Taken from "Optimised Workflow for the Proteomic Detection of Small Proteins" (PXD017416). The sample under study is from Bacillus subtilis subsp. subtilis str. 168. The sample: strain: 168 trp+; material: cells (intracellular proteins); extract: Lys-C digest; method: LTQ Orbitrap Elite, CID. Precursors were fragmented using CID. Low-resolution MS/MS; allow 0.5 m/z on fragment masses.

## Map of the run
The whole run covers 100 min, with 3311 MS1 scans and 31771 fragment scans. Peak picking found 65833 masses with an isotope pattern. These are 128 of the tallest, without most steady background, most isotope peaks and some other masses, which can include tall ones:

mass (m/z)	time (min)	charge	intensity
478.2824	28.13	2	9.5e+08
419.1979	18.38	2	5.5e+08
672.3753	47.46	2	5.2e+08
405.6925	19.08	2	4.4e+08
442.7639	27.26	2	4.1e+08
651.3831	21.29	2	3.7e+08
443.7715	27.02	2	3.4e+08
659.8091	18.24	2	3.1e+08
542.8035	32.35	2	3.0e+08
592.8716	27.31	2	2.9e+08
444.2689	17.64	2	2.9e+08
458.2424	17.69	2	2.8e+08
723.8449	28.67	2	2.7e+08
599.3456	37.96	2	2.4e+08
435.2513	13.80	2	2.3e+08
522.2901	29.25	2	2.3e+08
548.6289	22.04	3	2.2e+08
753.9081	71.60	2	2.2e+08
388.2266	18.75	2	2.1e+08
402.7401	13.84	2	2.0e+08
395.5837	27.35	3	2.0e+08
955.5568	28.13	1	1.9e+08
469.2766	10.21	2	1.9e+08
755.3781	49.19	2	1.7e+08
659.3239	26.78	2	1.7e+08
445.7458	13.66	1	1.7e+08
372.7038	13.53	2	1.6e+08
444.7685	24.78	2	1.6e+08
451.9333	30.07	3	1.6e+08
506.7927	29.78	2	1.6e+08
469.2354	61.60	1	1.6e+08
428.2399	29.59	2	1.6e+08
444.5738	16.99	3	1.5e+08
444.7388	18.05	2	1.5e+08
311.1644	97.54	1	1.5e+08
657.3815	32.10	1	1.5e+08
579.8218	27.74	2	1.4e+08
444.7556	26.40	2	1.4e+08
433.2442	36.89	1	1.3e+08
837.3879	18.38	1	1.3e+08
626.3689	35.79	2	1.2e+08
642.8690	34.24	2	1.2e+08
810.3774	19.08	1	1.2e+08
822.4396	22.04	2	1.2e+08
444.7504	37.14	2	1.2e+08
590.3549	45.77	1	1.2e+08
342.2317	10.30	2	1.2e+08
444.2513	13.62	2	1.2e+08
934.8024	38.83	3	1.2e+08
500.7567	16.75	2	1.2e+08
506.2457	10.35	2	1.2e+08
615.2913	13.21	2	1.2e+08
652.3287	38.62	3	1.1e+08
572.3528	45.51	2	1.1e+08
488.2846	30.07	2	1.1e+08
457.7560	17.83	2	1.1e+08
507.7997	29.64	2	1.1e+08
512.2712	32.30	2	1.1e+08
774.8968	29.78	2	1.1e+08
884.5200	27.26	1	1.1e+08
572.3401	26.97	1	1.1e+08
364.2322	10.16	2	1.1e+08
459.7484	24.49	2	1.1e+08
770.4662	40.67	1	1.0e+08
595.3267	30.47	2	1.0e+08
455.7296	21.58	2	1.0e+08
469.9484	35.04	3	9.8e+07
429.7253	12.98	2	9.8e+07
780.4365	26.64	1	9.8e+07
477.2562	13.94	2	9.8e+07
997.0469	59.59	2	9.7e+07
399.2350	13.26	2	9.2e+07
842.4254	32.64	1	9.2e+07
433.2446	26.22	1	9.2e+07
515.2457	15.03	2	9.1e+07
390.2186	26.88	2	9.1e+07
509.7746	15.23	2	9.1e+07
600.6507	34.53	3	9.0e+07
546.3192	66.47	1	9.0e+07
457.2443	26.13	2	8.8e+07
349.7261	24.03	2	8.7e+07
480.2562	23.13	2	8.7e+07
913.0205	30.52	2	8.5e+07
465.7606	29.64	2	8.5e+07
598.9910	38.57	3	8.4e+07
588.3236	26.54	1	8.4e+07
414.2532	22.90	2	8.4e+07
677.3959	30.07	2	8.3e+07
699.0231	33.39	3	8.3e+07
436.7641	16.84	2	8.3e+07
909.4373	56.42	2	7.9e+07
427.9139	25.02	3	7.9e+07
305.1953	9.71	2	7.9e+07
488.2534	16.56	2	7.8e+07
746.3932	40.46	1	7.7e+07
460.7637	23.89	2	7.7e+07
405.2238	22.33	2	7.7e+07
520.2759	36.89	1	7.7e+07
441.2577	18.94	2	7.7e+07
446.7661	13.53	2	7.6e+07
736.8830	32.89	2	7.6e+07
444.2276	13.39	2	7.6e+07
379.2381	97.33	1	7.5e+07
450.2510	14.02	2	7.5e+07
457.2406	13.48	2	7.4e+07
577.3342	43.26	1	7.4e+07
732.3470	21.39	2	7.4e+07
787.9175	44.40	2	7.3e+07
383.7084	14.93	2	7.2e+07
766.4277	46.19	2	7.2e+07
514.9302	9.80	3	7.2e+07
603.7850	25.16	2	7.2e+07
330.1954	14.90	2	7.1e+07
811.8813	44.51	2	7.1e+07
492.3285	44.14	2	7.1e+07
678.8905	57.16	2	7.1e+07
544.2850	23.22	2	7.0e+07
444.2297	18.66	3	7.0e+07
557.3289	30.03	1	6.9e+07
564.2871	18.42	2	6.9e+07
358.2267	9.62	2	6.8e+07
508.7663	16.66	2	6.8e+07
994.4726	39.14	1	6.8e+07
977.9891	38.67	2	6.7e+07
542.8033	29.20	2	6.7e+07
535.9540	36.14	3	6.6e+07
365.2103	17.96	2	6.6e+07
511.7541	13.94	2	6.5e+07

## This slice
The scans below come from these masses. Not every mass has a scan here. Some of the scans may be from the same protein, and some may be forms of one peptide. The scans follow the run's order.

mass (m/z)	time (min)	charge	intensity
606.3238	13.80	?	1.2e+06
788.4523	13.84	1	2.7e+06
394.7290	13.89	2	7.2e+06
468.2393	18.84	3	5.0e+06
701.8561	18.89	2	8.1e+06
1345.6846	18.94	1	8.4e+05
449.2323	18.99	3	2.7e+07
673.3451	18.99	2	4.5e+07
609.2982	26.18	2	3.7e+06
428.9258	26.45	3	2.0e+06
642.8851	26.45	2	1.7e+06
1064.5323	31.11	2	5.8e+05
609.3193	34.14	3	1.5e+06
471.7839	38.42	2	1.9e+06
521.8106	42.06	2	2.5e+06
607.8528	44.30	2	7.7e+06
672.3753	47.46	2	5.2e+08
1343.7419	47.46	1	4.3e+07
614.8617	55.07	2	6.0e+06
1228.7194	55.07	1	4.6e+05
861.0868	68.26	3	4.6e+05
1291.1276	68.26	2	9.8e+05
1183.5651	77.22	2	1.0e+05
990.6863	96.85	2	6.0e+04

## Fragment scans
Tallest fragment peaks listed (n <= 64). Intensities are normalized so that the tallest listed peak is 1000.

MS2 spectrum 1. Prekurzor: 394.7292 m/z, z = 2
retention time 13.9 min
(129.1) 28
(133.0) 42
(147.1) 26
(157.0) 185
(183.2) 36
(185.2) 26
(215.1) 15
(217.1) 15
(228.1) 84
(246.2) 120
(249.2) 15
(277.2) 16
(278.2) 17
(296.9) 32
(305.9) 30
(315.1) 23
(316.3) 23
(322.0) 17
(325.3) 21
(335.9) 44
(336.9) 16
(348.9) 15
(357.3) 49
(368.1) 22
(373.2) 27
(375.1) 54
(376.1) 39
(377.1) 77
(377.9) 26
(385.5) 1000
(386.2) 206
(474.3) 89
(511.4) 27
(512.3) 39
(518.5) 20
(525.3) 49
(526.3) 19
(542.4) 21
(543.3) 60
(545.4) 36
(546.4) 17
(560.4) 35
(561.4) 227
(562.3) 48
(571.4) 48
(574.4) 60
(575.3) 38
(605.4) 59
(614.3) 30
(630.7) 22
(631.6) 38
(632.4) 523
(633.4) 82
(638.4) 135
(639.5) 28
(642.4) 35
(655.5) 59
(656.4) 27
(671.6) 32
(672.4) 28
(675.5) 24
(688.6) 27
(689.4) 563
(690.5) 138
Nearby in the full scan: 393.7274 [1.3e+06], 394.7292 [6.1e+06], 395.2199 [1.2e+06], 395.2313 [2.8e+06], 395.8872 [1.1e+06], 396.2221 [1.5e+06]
Annotated peaks: [(385.5, "p-18(2+)"), (689.4, "y7"), (632.4, "y6"), (561.4, "y5"), (157.0, "b2"), (690.5, "y7 iso1"), (246.2, "y2"), (474.3, "y4"), (228.1, "b3"), (633.4, "y6 iso1"), (357.3, "y3-18"), (525.3, "b6-18"), (562.3, "y5 iso1"), (642.4, "b7"), (147.1, "y1"), (526.3, "b6-18 iso1")]
Interpretation: VGASVEVK, 99%
From: Large ribosomal subunit protein bL12 (rplL, P02394)

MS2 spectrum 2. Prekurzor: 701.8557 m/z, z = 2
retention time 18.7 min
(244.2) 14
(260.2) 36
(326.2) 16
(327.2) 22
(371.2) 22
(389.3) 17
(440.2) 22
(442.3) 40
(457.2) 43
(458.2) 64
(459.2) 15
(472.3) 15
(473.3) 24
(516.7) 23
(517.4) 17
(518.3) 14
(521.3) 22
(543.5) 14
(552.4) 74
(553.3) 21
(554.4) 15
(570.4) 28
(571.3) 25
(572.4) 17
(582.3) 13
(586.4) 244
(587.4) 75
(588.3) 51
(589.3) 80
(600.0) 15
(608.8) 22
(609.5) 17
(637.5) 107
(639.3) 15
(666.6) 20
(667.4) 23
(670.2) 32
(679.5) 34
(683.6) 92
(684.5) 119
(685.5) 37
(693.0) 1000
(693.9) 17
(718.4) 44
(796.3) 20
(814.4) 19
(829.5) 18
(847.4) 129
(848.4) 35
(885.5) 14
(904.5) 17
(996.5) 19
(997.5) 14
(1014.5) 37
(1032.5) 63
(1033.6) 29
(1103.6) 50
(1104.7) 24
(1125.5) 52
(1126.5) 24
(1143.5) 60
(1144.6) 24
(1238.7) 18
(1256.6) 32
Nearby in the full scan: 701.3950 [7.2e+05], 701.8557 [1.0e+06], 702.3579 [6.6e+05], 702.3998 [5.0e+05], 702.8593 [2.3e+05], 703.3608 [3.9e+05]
Annotated peaks: [(693.0, "p-18(2+)"), (847.4, "y7"), (637.5, "y11(2+)"), (589.3, "y5"), (552.4, "y9(2+)"), (1032.5, "y8"), (1143.5, "b10"), (1125.5, "b10-18"), (1103.6, "y9"), (718.4, "y6"), (260.2, "y2"), (848.4, "y7 iso1"), (1256.6, "b11"), (1033.6, "y8 iso1"), (1144.6, "b10 iso1"), (1104.7, "y9 iso1"), (516.7, "y8(2+)"), (667.4, "b6-18"), (608.8, "y10(2+)"), (814.4, "b7"), (389.3, "y3")]
Interpretation: EGIAK[Carbamidomethyl]EEAEELK, 60%; EGIAKE[Carbamidomethyl]EAEELK, 15%; something unlisted, 25%
From: Large ribosomal subunit protein bL12 (rplL, P02394), if the peptide is right

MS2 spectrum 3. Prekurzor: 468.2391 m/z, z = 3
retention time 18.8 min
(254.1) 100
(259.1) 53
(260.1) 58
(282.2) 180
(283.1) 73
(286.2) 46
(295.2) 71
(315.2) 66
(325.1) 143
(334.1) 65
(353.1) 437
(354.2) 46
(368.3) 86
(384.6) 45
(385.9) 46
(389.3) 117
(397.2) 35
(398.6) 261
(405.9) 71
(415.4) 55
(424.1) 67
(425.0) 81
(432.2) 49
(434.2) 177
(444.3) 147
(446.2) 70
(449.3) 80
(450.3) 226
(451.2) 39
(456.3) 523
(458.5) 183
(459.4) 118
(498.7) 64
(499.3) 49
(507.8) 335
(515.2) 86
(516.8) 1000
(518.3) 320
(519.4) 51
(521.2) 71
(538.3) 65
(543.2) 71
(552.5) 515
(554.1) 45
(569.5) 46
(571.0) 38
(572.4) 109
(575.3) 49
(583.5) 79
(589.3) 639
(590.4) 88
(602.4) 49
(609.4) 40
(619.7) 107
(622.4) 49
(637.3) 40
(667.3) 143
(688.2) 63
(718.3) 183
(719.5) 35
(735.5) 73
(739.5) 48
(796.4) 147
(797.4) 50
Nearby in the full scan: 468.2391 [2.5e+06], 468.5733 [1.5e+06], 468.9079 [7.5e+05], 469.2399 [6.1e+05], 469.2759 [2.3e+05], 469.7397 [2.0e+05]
Annotated peaks: [(516.8, "y8(2+)"), (589.3, "y5"), (552.5, "y9(2+)"), (353.1, "b4-18"), (507.8, "b9(2+)"), (518.3, "y4"), (718.3, "y6"), (282.2, "b3-18"), (434.2, "b8-18(2+)"), (796.4, "b7-18"), (667.3, "b6-18"), (389.3, "y3"), (572.4, "b10(2+)"), (590.4, "y5 iso1"), (260.1, "y2"), (519.4, "y4 iso1"), (797.4, "b7-18 iso1"), (499.3, "b5"), (354.2, "b4-18 iso1"), (637.3, "y11(2+)"), (719.5, "y6 iso1")]
Interpretation: EGIAKE[Carbamidomethyl]EAEELK, 50%; EGIAK[Carbamidomethyl]EEAEELK, 40%; something unlisted, 10%
From: Large ribosomal subunit protein bL12 (rplL, P02394)

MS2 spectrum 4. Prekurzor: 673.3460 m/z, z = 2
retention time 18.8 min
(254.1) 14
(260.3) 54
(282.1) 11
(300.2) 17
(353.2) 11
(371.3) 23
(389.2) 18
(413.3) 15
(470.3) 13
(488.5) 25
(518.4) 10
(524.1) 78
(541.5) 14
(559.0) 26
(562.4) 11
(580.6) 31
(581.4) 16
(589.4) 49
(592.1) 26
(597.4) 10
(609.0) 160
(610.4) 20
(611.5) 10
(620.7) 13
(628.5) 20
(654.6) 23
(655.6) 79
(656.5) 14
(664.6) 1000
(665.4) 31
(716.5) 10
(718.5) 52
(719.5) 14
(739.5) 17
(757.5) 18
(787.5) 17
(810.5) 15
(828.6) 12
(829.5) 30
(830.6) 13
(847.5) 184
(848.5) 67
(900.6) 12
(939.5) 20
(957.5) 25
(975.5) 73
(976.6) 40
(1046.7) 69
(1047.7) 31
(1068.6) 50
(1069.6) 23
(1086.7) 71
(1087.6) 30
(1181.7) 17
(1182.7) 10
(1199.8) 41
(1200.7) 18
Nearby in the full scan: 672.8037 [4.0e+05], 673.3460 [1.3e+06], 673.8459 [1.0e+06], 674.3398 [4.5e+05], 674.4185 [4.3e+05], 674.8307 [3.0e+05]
Annotated peaks: [(664.6, "p-18(2+)"), (847.5, "y7"), (609.0, "y11(2+)"), (524.1, "y9(2+)"), (975.5, "y8"), (1086.7, "b10"), (1046.7, "y9"), (848.5, "y7 iso1"), (260.3, "y2"), (718.5, "y6"), (1068.6, "b10-18"), (589.4, "y5"), (976.6, "y8 iso1"), (580.6, "y10(2+)"), (1047.7, "y9 iso1"), (829.5, "y7-18"), (1087.6, "b10 iso1"), (488.5, "y8(2+)"), (610.4, "b6-18"), (939.5, "b9-18"), (757.5, "b7"), (719.5, "y6 iso1"), (830.6, "y7-18 iso1"), (611.5, "b6-18 iso1")]
Interpretation: EGIAKEEAEELK, 99%
From: Large ribosomal subunit protein bL12 (rplL, P02394)

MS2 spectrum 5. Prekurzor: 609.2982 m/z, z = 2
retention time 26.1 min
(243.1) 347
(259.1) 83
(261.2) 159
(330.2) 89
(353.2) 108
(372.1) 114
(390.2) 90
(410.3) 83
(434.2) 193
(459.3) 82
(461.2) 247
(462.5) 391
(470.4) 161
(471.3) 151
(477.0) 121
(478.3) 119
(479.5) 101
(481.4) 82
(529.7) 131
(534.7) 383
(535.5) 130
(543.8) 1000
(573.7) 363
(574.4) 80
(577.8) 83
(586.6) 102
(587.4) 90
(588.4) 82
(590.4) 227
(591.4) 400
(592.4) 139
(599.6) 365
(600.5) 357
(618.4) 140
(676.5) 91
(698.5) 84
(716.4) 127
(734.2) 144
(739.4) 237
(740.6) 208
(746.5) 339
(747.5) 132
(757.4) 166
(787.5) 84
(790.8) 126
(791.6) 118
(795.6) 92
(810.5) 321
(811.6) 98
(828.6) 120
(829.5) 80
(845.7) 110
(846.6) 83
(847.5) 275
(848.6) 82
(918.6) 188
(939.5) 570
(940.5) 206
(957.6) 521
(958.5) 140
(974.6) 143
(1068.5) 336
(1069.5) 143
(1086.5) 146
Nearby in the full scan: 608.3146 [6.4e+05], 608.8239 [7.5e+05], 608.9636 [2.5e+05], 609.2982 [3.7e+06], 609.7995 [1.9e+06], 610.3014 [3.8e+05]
Relative to scan 4, this peptide measures about 128.10 Da lighter. The peaks in common include that scan's b7 and b10. Moved by the same mass: that scan's y5 to 461.2 (y4 here), y6 to 590.4 (y5 here), y8 to 847.5 (y7 here), y9 to 918.6 (y8 here).
Annotated peaks: [(543.8, "b10(2+)"), (939.5, "b9-18"), (957.6, "b9"), (1068.5, "b10-18"), (810.5, "b8-18"), (847.5, "y7"), (461.2, "y4"), (739.4, "b7-18"), (590.4, "y5"), (918.6, "y8"), (757.4, "b7"), (261.2, "y2"), (1086.5, "b10"), (958.5, "b9 iso1"), (828.6, "b8"), (353.2, "b4-18"), (811.6, "b8-18 iso1"), (390.2, "y3"), (481.4, "b5-18"), (848.6, "y7 iso1")]
Interpretation: EGIAKEEAEEL, 99%
From: Large ribosomal subunit protein bL12 (rplL, P02394)

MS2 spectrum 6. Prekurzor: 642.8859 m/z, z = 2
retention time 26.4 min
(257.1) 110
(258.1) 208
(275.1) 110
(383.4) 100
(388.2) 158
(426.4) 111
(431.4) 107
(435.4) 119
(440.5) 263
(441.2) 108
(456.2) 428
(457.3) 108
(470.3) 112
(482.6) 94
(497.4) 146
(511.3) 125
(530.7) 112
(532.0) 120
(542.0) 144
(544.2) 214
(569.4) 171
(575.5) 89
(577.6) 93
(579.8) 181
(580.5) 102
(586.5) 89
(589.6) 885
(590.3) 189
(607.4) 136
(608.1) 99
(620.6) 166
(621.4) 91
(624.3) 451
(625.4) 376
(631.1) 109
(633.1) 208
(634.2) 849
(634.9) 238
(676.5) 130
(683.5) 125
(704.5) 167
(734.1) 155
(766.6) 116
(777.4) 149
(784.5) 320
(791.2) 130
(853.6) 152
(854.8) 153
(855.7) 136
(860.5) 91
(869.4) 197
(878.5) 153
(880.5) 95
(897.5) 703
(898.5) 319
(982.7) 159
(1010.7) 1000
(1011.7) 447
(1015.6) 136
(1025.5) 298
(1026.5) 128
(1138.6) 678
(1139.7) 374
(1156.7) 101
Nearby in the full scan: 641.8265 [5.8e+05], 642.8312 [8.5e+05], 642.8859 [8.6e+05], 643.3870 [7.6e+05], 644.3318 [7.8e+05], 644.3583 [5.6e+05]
Annotated peaks: [(1010.7, "b9"), (634.2, "p-18(2+)"), (897.5, "b8"), (1138.6, "b10"), (1011.7, "b9 iso1"), (456.2, "b4"), (1139.7, "b10 iso1"), (784.5, "b7"), (898.5, "b8 iso1"), (569.4, "b5"), (388.2, "y3"), (1015.6, "y9"), (683.5, "b6"), (257.1, "y2-18"), (275.1, "y2"), (457.3, "b4 iso1"), (880.5, "b8-17"), (586.5, "y10(2+)")]
Interpretation: IREGLNTLLQK, 99%
From: Argininosuccinate lyase (argH, O34858)

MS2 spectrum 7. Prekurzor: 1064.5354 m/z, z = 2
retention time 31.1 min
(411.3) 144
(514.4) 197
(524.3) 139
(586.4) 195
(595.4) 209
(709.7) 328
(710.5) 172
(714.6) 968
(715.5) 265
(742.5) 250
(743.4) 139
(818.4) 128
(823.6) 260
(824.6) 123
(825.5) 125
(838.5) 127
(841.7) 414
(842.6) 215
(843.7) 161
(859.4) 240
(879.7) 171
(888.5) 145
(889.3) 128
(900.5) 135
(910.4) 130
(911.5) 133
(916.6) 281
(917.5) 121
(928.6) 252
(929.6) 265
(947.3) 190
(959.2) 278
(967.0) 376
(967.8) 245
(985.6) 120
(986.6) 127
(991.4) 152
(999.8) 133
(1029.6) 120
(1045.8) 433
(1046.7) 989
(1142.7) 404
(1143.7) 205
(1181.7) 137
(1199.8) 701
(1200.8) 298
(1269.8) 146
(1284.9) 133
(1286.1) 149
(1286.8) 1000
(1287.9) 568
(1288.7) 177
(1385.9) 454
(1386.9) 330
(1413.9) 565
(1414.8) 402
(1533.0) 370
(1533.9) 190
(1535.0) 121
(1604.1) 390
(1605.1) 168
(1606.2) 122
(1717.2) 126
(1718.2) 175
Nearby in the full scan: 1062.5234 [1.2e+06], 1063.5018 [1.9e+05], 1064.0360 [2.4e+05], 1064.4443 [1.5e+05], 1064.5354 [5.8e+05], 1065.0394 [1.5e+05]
Annotated peaks: [(1286.8, "y12"), (714.6, "y6"), (1199.8, "y11"), (1287.9, "y12 iso1"), (1413.9, "b14"), (1385.9, "y13"), (1045.8, "y9"), (841.7, "b8"), (1142.7, "y10"), (1414.8, "b14 iso1"), (1604.1, "y15"), (967.0, "y18(2+)"), (1533.0, "y14"), (1386.9, "y13 iso1"), (1200.8, "y11 iso1"), (916.6, "y17(2+)"), (715.5, "y6 iso1"), (823.6, "b8-18"), (928.6, "b9"), (742.5, "b7"), (859.4, "y16(2+)"), (842.6, "b8 iso1"), (595.4, "b6"), (1143.7, "y10 iso1"), (1533.9, "y14 iso1"), (1605.1, "y15 iso1"), (843.7, "y7"), (991.4, "b19(2+)"), (411.3, "b4"), (743.4, "b7 iso1"), (524.3, "b5"), (1181.7, "y11-18"), (900.5, "a9"), (1284.9, "b13"), (825.5, "y7-18"), (824.6, "b8-18 iso1"), (985.6, "b10")]
Interpretation: GHTDIAFVSGPMAEPINRSK picked at isotope +1, 99%
From: Catabolite control protein A (ccpA, P25144)

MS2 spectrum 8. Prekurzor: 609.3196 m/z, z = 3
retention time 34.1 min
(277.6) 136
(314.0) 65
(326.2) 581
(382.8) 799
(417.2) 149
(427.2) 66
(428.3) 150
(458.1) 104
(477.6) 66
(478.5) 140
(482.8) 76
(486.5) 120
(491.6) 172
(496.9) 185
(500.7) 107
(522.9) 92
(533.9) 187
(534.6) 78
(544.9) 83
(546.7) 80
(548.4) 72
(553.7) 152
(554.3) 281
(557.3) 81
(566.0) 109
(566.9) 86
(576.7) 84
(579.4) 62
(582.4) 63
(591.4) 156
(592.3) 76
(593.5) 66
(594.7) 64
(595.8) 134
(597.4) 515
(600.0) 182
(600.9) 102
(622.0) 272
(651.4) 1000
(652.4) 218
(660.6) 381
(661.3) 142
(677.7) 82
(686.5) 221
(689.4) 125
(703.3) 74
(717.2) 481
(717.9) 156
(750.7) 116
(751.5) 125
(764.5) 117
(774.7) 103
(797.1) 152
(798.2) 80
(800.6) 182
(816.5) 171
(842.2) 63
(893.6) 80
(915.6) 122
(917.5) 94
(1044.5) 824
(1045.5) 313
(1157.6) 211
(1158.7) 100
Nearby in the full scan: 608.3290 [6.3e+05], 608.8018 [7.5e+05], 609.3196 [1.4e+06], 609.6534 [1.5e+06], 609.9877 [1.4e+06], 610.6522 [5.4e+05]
Annotated peaks: [(651.4, "y5"), (1044.5, "b9-18"), (382.8, "y6(2+)"), (326.2, "b3"), (1045.5, "b9-18 iso1"), (554.3, "y4"), (622.0, "y10(2+)"), (686.5, "y11(2+)"), (652.4, "y5 iso1"), (1157.6, "b10-18"), (496.9, "y8(2+)"), (800.6, "y13(2+)"), (553.7, "y9(2+)"), (417.2, "y3"), (764.5, "y6"), (458.1, "y11(3+) or b8-18(2+)"), (1158.7, "b10-18 iso1"), (522.9, "b9-18(2+) or b13(3+)"), (893.6, "y7"), (703.3, "b6-18"), (427.2, "a4"), (579.4, "b10-18(2+)")]
Interpretation: EPVEEHIVELPHRIE, 99%
From: Catabolite control protein A (ccpA, P25144)

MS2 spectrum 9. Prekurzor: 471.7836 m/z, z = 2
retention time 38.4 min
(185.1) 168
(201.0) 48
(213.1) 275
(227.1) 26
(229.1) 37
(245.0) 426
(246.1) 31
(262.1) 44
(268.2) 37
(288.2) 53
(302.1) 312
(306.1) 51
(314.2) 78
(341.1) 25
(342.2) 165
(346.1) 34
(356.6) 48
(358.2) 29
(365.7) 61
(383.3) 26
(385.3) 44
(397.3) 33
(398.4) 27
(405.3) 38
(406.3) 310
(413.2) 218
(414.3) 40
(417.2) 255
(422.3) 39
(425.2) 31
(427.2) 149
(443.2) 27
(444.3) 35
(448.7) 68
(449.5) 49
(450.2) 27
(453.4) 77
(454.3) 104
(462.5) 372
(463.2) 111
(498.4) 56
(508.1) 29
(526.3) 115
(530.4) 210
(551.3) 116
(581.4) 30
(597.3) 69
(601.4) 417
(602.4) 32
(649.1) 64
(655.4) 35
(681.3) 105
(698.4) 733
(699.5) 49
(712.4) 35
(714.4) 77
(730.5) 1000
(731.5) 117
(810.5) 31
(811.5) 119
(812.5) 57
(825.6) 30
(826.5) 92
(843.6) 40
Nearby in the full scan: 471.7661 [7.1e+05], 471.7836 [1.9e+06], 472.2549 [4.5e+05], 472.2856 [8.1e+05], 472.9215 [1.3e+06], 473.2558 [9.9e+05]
Annotated peaks: [(730.5, "y6"), (601.4, "y5"), (462.5, "p-18(2+)"), (406.3, "b7(2+)"), (213.1, "b2"), (417.2, "y3"), (413.2, "b4"), (530.4, "y4"), (185.1, "a2"), (342.2, "b3"), (811.5, "b7"), (731.5, "y6 iso1"), (526.3, "b5"), (826.5, "y7-17"), (314.2, "a3"), (365.7, "y6(2+)"), (812.5, "b7 iso1"), (498.4, "a5"), (288.2, "y2"), (414.3, "b4 iso1"), (843.6, "y7"), (655.4, "b6"), (712.4, "y6-18"), (602.4, "y5 iso1"), (825.6, "y7-18")]
Interpretation: VLEAIERL, 99%
From: Catabolite control protein A (ccpA, P25144)

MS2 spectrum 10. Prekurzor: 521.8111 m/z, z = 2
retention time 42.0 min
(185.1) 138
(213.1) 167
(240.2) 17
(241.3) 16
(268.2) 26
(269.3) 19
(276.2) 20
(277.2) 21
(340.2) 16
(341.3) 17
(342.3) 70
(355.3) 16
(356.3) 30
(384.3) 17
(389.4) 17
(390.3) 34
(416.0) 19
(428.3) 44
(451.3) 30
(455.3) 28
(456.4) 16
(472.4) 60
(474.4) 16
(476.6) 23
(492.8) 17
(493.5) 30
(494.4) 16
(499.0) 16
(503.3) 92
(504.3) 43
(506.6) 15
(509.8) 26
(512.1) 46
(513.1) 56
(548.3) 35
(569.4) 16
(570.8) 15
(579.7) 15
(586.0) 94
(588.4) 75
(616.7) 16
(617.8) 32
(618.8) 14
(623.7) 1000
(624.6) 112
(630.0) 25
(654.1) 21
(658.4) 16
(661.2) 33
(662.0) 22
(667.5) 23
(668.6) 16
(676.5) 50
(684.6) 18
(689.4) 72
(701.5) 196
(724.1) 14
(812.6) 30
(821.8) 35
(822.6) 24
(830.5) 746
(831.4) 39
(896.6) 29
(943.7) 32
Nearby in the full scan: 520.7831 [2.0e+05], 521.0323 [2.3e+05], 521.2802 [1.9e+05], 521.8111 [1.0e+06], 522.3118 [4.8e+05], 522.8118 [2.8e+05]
Annotated peaks: [(830.5, "y7"), (701.5, "y6"), (213.1, "b2"), (185.1, "a2"), (588.4, "y5"), (472.4, "y8(2+)"), (831.4, "y7 iso1"), (943.7, "y8"), (812.6, "y7-18"), (896.6, "b8"), (455.3, "b4")]
Interpretation: VLELNDLVK, 99%
From: Large ribosomal subunit protein bL12 (rplL, P02394)

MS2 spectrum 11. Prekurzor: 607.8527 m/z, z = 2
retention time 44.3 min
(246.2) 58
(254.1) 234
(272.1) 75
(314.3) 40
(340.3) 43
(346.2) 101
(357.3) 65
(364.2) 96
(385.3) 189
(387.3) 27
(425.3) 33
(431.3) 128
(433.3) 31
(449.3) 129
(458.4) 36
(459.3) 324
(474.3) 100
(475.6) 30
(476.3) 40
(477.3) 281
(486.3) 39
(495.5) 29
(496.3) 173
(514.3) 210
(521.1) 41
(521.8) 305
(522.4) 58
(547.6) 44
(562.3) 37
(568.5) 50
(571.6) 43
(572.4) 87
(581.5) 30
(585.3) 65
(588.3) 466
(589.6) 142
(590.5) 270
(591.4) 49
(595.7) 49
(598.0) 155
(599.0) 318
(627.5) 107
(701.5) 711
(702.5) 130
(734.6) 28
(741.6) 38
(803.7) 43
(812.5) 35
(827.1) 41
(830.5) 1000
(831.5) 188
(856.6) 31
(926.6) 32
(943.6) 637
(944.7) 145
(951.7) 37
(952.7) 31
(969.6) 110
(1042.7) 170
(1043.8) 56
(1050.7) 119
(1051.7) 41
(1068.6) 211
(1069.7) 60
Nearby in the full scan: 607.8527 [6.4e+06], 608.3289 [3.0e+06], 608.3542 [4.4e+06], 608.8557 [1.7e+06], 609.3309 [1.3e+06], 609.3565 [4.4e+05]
Relative to scan 10, this peptide measures about 172.08 Da heavier. Recurring here: that scan's y5, y6, y7 and y8. Moved by the same mass: scan 10's b2 to 385.3 (b4 here), b4 to 627.5 (b6 here), b8 to 1068.6 (b10 here).
Annotated peaks: [(830.5, "y7"), (701.5, "y6"), (943.6, "y8"), (588.3, "y5"), (599.0, "p-18(2+)"), (521.8, "y9(2+)"), (254.1, "b3-18"), (1068.6, "b10"), (514.3, "b5"), (385.3, "b4"), (831.5, "y7 iso1"), (496.3, "b5-18"), (1042.7, "y9"), (944.7, "y8 iso1"), (702.5, "y6 iso1"), (969.6, "b9"), (627.5, "b6"), (474.3, "y4"), (572.4, "y10(2+)"), (272.1, "b3"), (357.3, "a4"), (1069.7, "b10 iso1"), (246.2, "y2"), (1043.8, "y9 iso1"), (486.3, "a5"), (951.7, "b9-18"), (812.5, "y7-18"), (926.6, "y8-17"), (856.6, "b8")]
Interpretation: ATVLELNDLVK, 99%
From: Large ribosomal subunit protein bL12 (rplL, P02394)

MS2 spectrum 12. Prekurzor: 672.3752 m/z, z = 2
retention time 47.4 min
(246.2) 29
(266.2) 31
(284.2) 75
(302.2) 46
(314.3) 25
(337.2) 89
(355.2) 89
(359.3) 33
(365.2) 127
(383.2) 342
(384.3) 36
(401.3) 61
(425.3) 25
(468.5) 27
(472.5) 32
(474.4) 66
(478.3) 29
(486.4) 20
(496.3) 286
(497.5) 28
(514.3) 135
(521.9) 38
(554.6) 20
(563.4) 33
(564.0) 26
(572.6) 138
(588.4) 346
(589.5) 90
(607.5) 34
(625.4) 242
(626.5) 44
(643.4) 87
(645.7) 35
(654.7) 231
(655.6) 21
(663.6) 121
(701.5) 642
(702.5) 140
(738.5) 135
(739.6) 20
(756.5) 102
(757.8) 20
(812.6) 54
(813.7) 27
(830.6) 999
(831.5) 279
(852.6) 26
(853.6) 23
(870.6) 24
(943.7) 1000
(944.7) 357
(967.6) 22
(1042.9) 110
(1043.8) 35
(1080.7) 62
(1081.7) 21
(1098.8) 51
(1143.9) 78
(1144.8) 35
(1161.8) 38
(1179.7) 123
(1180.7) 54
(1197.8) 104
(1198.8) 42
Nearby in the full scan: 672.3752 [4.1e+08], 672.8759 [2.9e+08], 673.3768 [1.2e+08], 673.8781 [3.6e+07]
Compared with scan 11, the neutral mass is about 129.04 Da heavier. Shared peaks include scan 11's y4, y5, y6, y7, y8, y9, y9(2+) and y10(2+). Moved by the same mass: scan 11's b3 to 401.3 (b4 here), b4 to 514.3 (b5 here), b5 to 643.4 (b6 here), b6 to 756.5 (b7 here), b9 to 1098.8 (b10 here).
Annotated peaks: [(943.7, "y8"), (830.6, "y7"), (701.5, "y6"), (944.7, "y8 iso1"), (588.4, "y5"), (383.2, "b4-18"), (496.3, "b5-18"), (831.5, "y7 iso1"), (625.4, "b6-18"), (702.5, "y6 iso1"), (572.6, "y10(2+)"), (514.3, "b5"), (738.5, "b7-18"), (1179.7, "b11-18"), (663.6, "p-18(2+)"), (1042.9, "y9"), (1197.8, "b11"), (756.5, "b7"), (589.5, "y5 iso1"), (643.4, "b6"), (1143.9, "y10"), (284.2, "b3-18"), (474.4, "y4"), (1080.7, "b10-18"), (401.3, "b4"), (812.6, "y7-18"), (1098.8, "b10"), (302.2, "b3"), (626.5, "b6-18 iso1"), (1198.8, "b11 iso1"), (521.9, "y9(2+)"), (1043.8, "y9 iso1"), (1144.8, "y10 iso1"), (359.3, "y3"), (472.5, "y8(2+)"), (246.2, "y2"), (497.5, "b5-18 iso1"), (813.7, "y7-18 iso1"), (852.6, "b8-18"), (870.6, "b8"), (967.6, "b9-18"), (739.6, "b7-18 iso1"), (486.4, "a5")]
Interpretation: EATVLELNDLVK, 99%
From: Large ribosomal subunit protein bL12 (rplL, P02394)

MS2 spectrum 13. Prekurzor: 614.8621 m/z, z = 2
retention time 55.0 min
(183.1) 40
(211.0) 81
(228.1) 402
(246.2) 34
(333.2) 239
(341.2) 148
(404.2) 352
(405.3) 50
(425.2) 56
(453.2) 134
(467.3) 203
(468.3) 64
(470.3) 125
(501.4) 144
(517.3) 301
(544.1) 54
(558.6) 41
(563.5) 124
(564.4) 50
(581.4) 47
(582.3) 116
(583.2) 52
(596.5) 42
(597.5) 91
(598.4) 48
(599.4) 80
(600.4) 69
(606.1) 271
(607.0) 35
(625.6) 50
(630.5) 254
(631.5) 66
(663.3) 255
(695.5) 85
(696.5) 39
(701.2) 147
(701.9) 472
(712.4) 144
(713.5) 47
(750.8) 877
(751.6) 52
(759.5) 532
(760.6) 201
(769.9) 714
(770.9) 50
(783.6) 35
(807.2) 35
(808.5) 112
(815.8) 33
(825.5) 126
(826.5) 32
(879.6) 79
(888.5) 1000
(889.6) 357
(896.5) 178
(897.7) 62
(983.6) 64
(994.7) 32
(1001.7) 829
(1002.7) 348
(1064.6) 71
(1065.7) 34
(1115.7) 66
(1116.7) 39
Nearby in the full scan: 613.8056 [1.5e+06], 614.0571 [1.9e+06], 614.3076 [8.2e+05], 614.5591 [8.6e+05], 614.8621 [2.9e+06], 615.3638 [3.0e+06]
Annotated peaks: [(888.5, "y8"), (1001.7, "y9"), (759.5, "y7"), (228.1, "b2"), (889.6, "y8 iso1"), (404.2, "y4"), (1002.7, "y9 iso1"), (517.3, "y5"), (606.1, "p-18(2+)"), (630.5, "y6"), (333.2, "y3"), (760.6, "y7 iso1"), (896.5, "b8"), (341.2, "b3"), (501.4, "y9(2+)"), (712.4, "b6"), (453.2, "b4-17"), (825.5, "b7"), (470.3, "b4"), (582.3, "b5-17"), (808.5, "b7-17"), (211.0, "b2-17"), (599.4, "b5"), (879.6, "b8-17"), (1064.6, "b10-18"), (631.5, "y6 iso1"), (1115.7, "y10"), (897.7, "b8 iso1"), (583.2, "b5-17 iso1"), (405.3, "y4 iso1"), (713.5, "b6 iso1"), (581.4, "b5-18"), (558.6, "y10(2+)"), (1116.7, "y10 iso1"), (246.2, "y2"), (826.5, "b7 iso1")]
Interpretation: LNIEEIIASVK, 99%
From: Large ribosomal subunit protein bL12 (rplL, P02394)

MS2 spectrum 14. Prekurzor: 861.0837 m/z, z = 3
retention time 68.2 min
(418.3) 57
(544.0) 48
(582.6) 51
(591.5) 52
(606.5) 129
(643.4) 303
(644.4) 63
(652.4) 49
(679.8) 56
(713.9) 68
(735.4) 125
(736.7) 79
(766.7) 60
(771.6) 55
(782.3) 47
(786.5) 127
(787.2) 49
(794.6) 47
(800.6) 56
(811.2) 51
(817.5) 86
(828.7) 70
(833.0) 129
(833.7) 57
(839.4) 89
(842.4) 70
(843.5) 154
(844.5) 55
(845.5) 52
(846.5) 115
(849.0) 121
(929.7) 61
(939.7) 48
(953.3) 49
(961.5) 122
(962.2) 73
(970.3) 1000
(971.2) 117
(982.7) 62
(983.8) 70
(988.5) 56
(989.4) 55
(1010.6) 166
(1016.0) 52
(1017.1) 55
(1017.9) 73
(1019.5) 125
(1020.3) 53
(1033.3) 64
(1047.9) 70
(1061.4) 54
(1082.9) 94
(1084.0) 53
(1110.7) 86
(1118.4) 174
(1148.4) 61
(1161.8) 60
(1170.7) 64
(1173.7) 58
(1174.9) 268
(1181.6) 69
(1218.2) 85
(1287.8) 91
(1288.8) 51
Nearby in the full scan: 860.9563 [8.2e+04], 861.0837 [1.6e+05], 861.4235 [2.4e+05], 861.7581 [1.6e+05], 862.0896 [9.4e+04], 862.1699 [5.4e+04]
Annotated peaks: [(970.3, "y17(2+)"), (643.4, "b6"), (1174.9, "b21(2+)"), (1118.4, "b20(2+)"), (1010.6, "y9"), (606.5, "y6"), (786.5, "b14(2+)"), (735.4, "y7"), (1019.5, "y18(2+)"), (846.5, "y8-17"), (1082.9, "b19(2+)"), (1287.8, "y11"), (1110.7, "b10"), (1218.2, "b22(2+)"), (736.7, "y13(2+)"), (1181.6, "b11"), (982.7, "b9"), (1173.7, "y10"), (800.6, "y14(2+)"), (1017.1, "b18(2+)"), (591.5, "b11(2+)"), (1288.8, "y11 iso1")]
Interpretation: LEEGDVPLEQAINYFQEGMALSK, 99%
From: Exodeoxyribonuclease 7 small subunit (xseB, P54522)

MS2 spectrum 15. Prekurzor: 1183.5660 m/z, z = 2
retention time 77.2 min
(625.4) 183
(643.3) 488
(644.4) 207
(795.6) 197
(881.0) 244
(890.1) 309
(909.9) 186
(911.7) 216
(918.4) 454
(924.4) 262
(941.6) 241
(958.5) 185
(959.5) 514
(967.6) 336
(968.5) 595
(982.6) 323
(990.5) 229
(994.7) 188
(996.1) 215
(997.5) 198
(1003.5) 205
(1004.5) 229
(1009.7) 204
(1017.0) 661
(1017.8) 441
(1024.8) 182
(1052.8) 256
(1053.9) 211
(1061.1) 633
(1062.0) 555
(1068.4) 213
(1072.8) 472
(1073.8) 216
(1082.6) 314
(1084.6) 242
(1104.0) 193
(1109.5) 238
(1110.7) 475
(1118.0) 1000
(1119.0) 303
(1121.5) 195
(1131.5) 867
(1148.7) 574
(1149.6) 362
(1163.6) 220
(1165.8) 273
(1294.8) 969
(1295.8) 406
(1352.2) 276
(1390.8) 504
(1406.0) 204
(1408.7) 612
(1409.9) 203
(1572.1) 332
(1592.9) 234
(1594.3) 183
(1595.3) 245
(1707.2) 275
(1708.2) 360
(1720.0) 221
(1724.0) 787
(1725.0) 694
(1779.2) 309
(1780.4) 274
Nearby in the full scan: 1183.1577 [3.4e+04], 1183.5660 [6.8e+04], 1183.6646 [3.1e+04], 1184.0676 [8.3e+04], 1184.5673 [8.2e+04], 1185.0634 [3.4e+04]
Relative to scan 14, this peptide measures about 215.11 Da lighter. The peaks in common include scan 14's b6, b9 and b10. Moved by the same mass: that scan's y9 to 795.6 (y7 here), y10 to 958.5 (y8 here), y11 to 1072.8 (y9 here).
Annotated peaks: [(1294.8, "b12"), (1724.0, "y15"), (1725.0, "y15 iso1"), (1408.7, "b13"), (1390.8, "b13-18"), (643.3, "b6"), (1110.7, "b10"), (1072.8, "y9"), (1295.8, "b12 iso1"), (1572.1, "b14"), (982.6, "b9"), (941.6, "y8-17"), (1163.6, "b11-18"), (1073.8, "y9 iso1"), (644.4, "b6 iso1"), (1409.9, "b13 iso1"), (795.6, "y7"), (958.5, "y8"), (625.4, "b6-18")]
Interpretation: LEEGDVPLEQAINYFQEGMAL, 90%
From: Exodeoxyribonuclease 7 small subunit (xseB, P54522)

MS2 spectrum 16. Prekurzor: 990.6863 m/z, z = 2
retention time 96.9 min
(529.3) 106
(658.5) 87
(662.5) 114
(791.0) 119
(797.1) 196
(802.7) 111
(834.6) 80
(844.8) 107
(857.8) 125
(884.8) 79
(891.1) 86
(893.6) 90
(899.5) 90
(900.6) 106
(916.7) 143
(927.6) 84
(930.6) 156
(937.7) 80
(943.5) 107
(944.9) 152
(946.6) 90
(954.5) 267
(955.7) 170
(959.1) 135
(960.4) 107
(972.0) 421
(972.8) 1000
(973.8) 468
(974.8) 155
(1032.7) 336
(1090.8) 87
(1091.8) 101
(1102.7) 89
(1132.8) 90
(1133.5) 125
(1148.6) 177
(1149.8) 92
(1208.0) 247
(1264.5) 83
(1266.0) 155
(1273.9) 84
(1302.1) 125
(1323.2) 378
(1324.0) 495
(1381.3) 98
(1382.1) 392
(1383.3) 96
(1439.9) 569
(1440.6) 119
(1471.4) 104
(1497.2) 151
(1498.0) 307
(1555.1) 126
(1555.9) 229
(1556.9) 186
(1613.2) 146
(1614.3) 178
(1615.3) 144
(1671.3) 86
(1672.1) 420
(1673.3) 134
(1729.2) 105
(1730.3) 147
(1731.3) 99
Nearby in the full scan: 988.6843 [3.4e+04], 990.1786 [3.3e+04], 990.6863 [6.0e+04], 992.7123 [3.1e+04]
Annotated peaks: none made
Interpretation: no peptide assigned

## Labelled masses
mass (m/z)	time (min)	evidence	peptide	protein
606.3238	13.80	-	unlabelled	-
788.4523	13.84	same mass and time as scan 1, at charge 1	VGASVEVK	rplL
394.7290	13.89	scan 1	VGASVEVK	rplL
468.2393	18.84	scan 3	EGIAKE[Carbamidomethyl]EAEELK (site uncertain)	rplL
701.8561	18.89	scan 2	EGIAK[Carbamidomethyl]EEAEELK (uncertain)	rplL, if the peptide is right
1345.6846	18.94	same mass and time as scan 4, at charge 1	EGIAKEEAEELK	rplL
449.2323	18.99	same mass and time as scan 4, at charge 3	EGIAKEEAEELK	rplL
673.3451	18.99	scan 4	EGIAKEEAEELK	rplL
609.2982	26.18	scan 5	EGIAKEEAEEL	rplL
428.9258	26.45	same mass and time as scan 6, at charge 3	IREGLNTLLQK	argH
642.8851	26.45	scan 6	IREGLNTLLQK	argH
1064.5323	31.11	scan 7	GHTDIAFVSGPMAEPINRSK picked at isotope +1	ccpA
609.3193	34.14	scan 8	EPVEEHIVELPHRIE	ccpA
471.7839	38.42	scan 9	VLEAIERL	ccpA
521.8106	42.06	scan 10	VLELNDLVK	rplL
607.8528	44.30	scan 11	ATVLELNDLVK	rplL
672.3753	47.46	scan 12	EATVLELNDLVK	rplL
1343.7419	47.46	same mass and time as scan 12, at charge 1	EATVLELNDLVK	rplL
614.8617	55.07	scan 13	LNIEEIIASVK	rplL
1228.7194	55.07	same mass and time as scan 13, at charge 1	LNIEEIIASVK	rplL
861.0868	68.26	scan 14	LEEGDVPLEQAINYFQEGMALSK	xseB
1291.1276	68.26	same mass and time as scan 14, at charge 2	LEEGDVPLEQAINYFQEGMALSK	xseB
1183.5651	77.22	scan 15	LEEGDVPLEQAINYFQEGMAL	xseB
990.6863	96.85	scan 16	unlabelled	-

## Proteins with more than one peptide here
- Scans 1, 3, 4, 5, 10, 11, 12 and 13: 7 peptides of Large ribosomal subunit protein bL12 (rplL, P02394). These scans cover residues 3-25, 99-110 and 116-123 of its 123 residues. Scan 2 may belong here too.
- Scans 7, 8 and 9: 3 peptides of Catabolite control protein A (ccpA, P25144). These scans cover residues 38-45, 177-196 and 313-327 of its 334 residues.
- Scans 14 and 15: 2 peptides of Exodeoxyribonuclease 7 small subunit (xseB, P54522). These scans cover residues 26-48 of its 84 residues.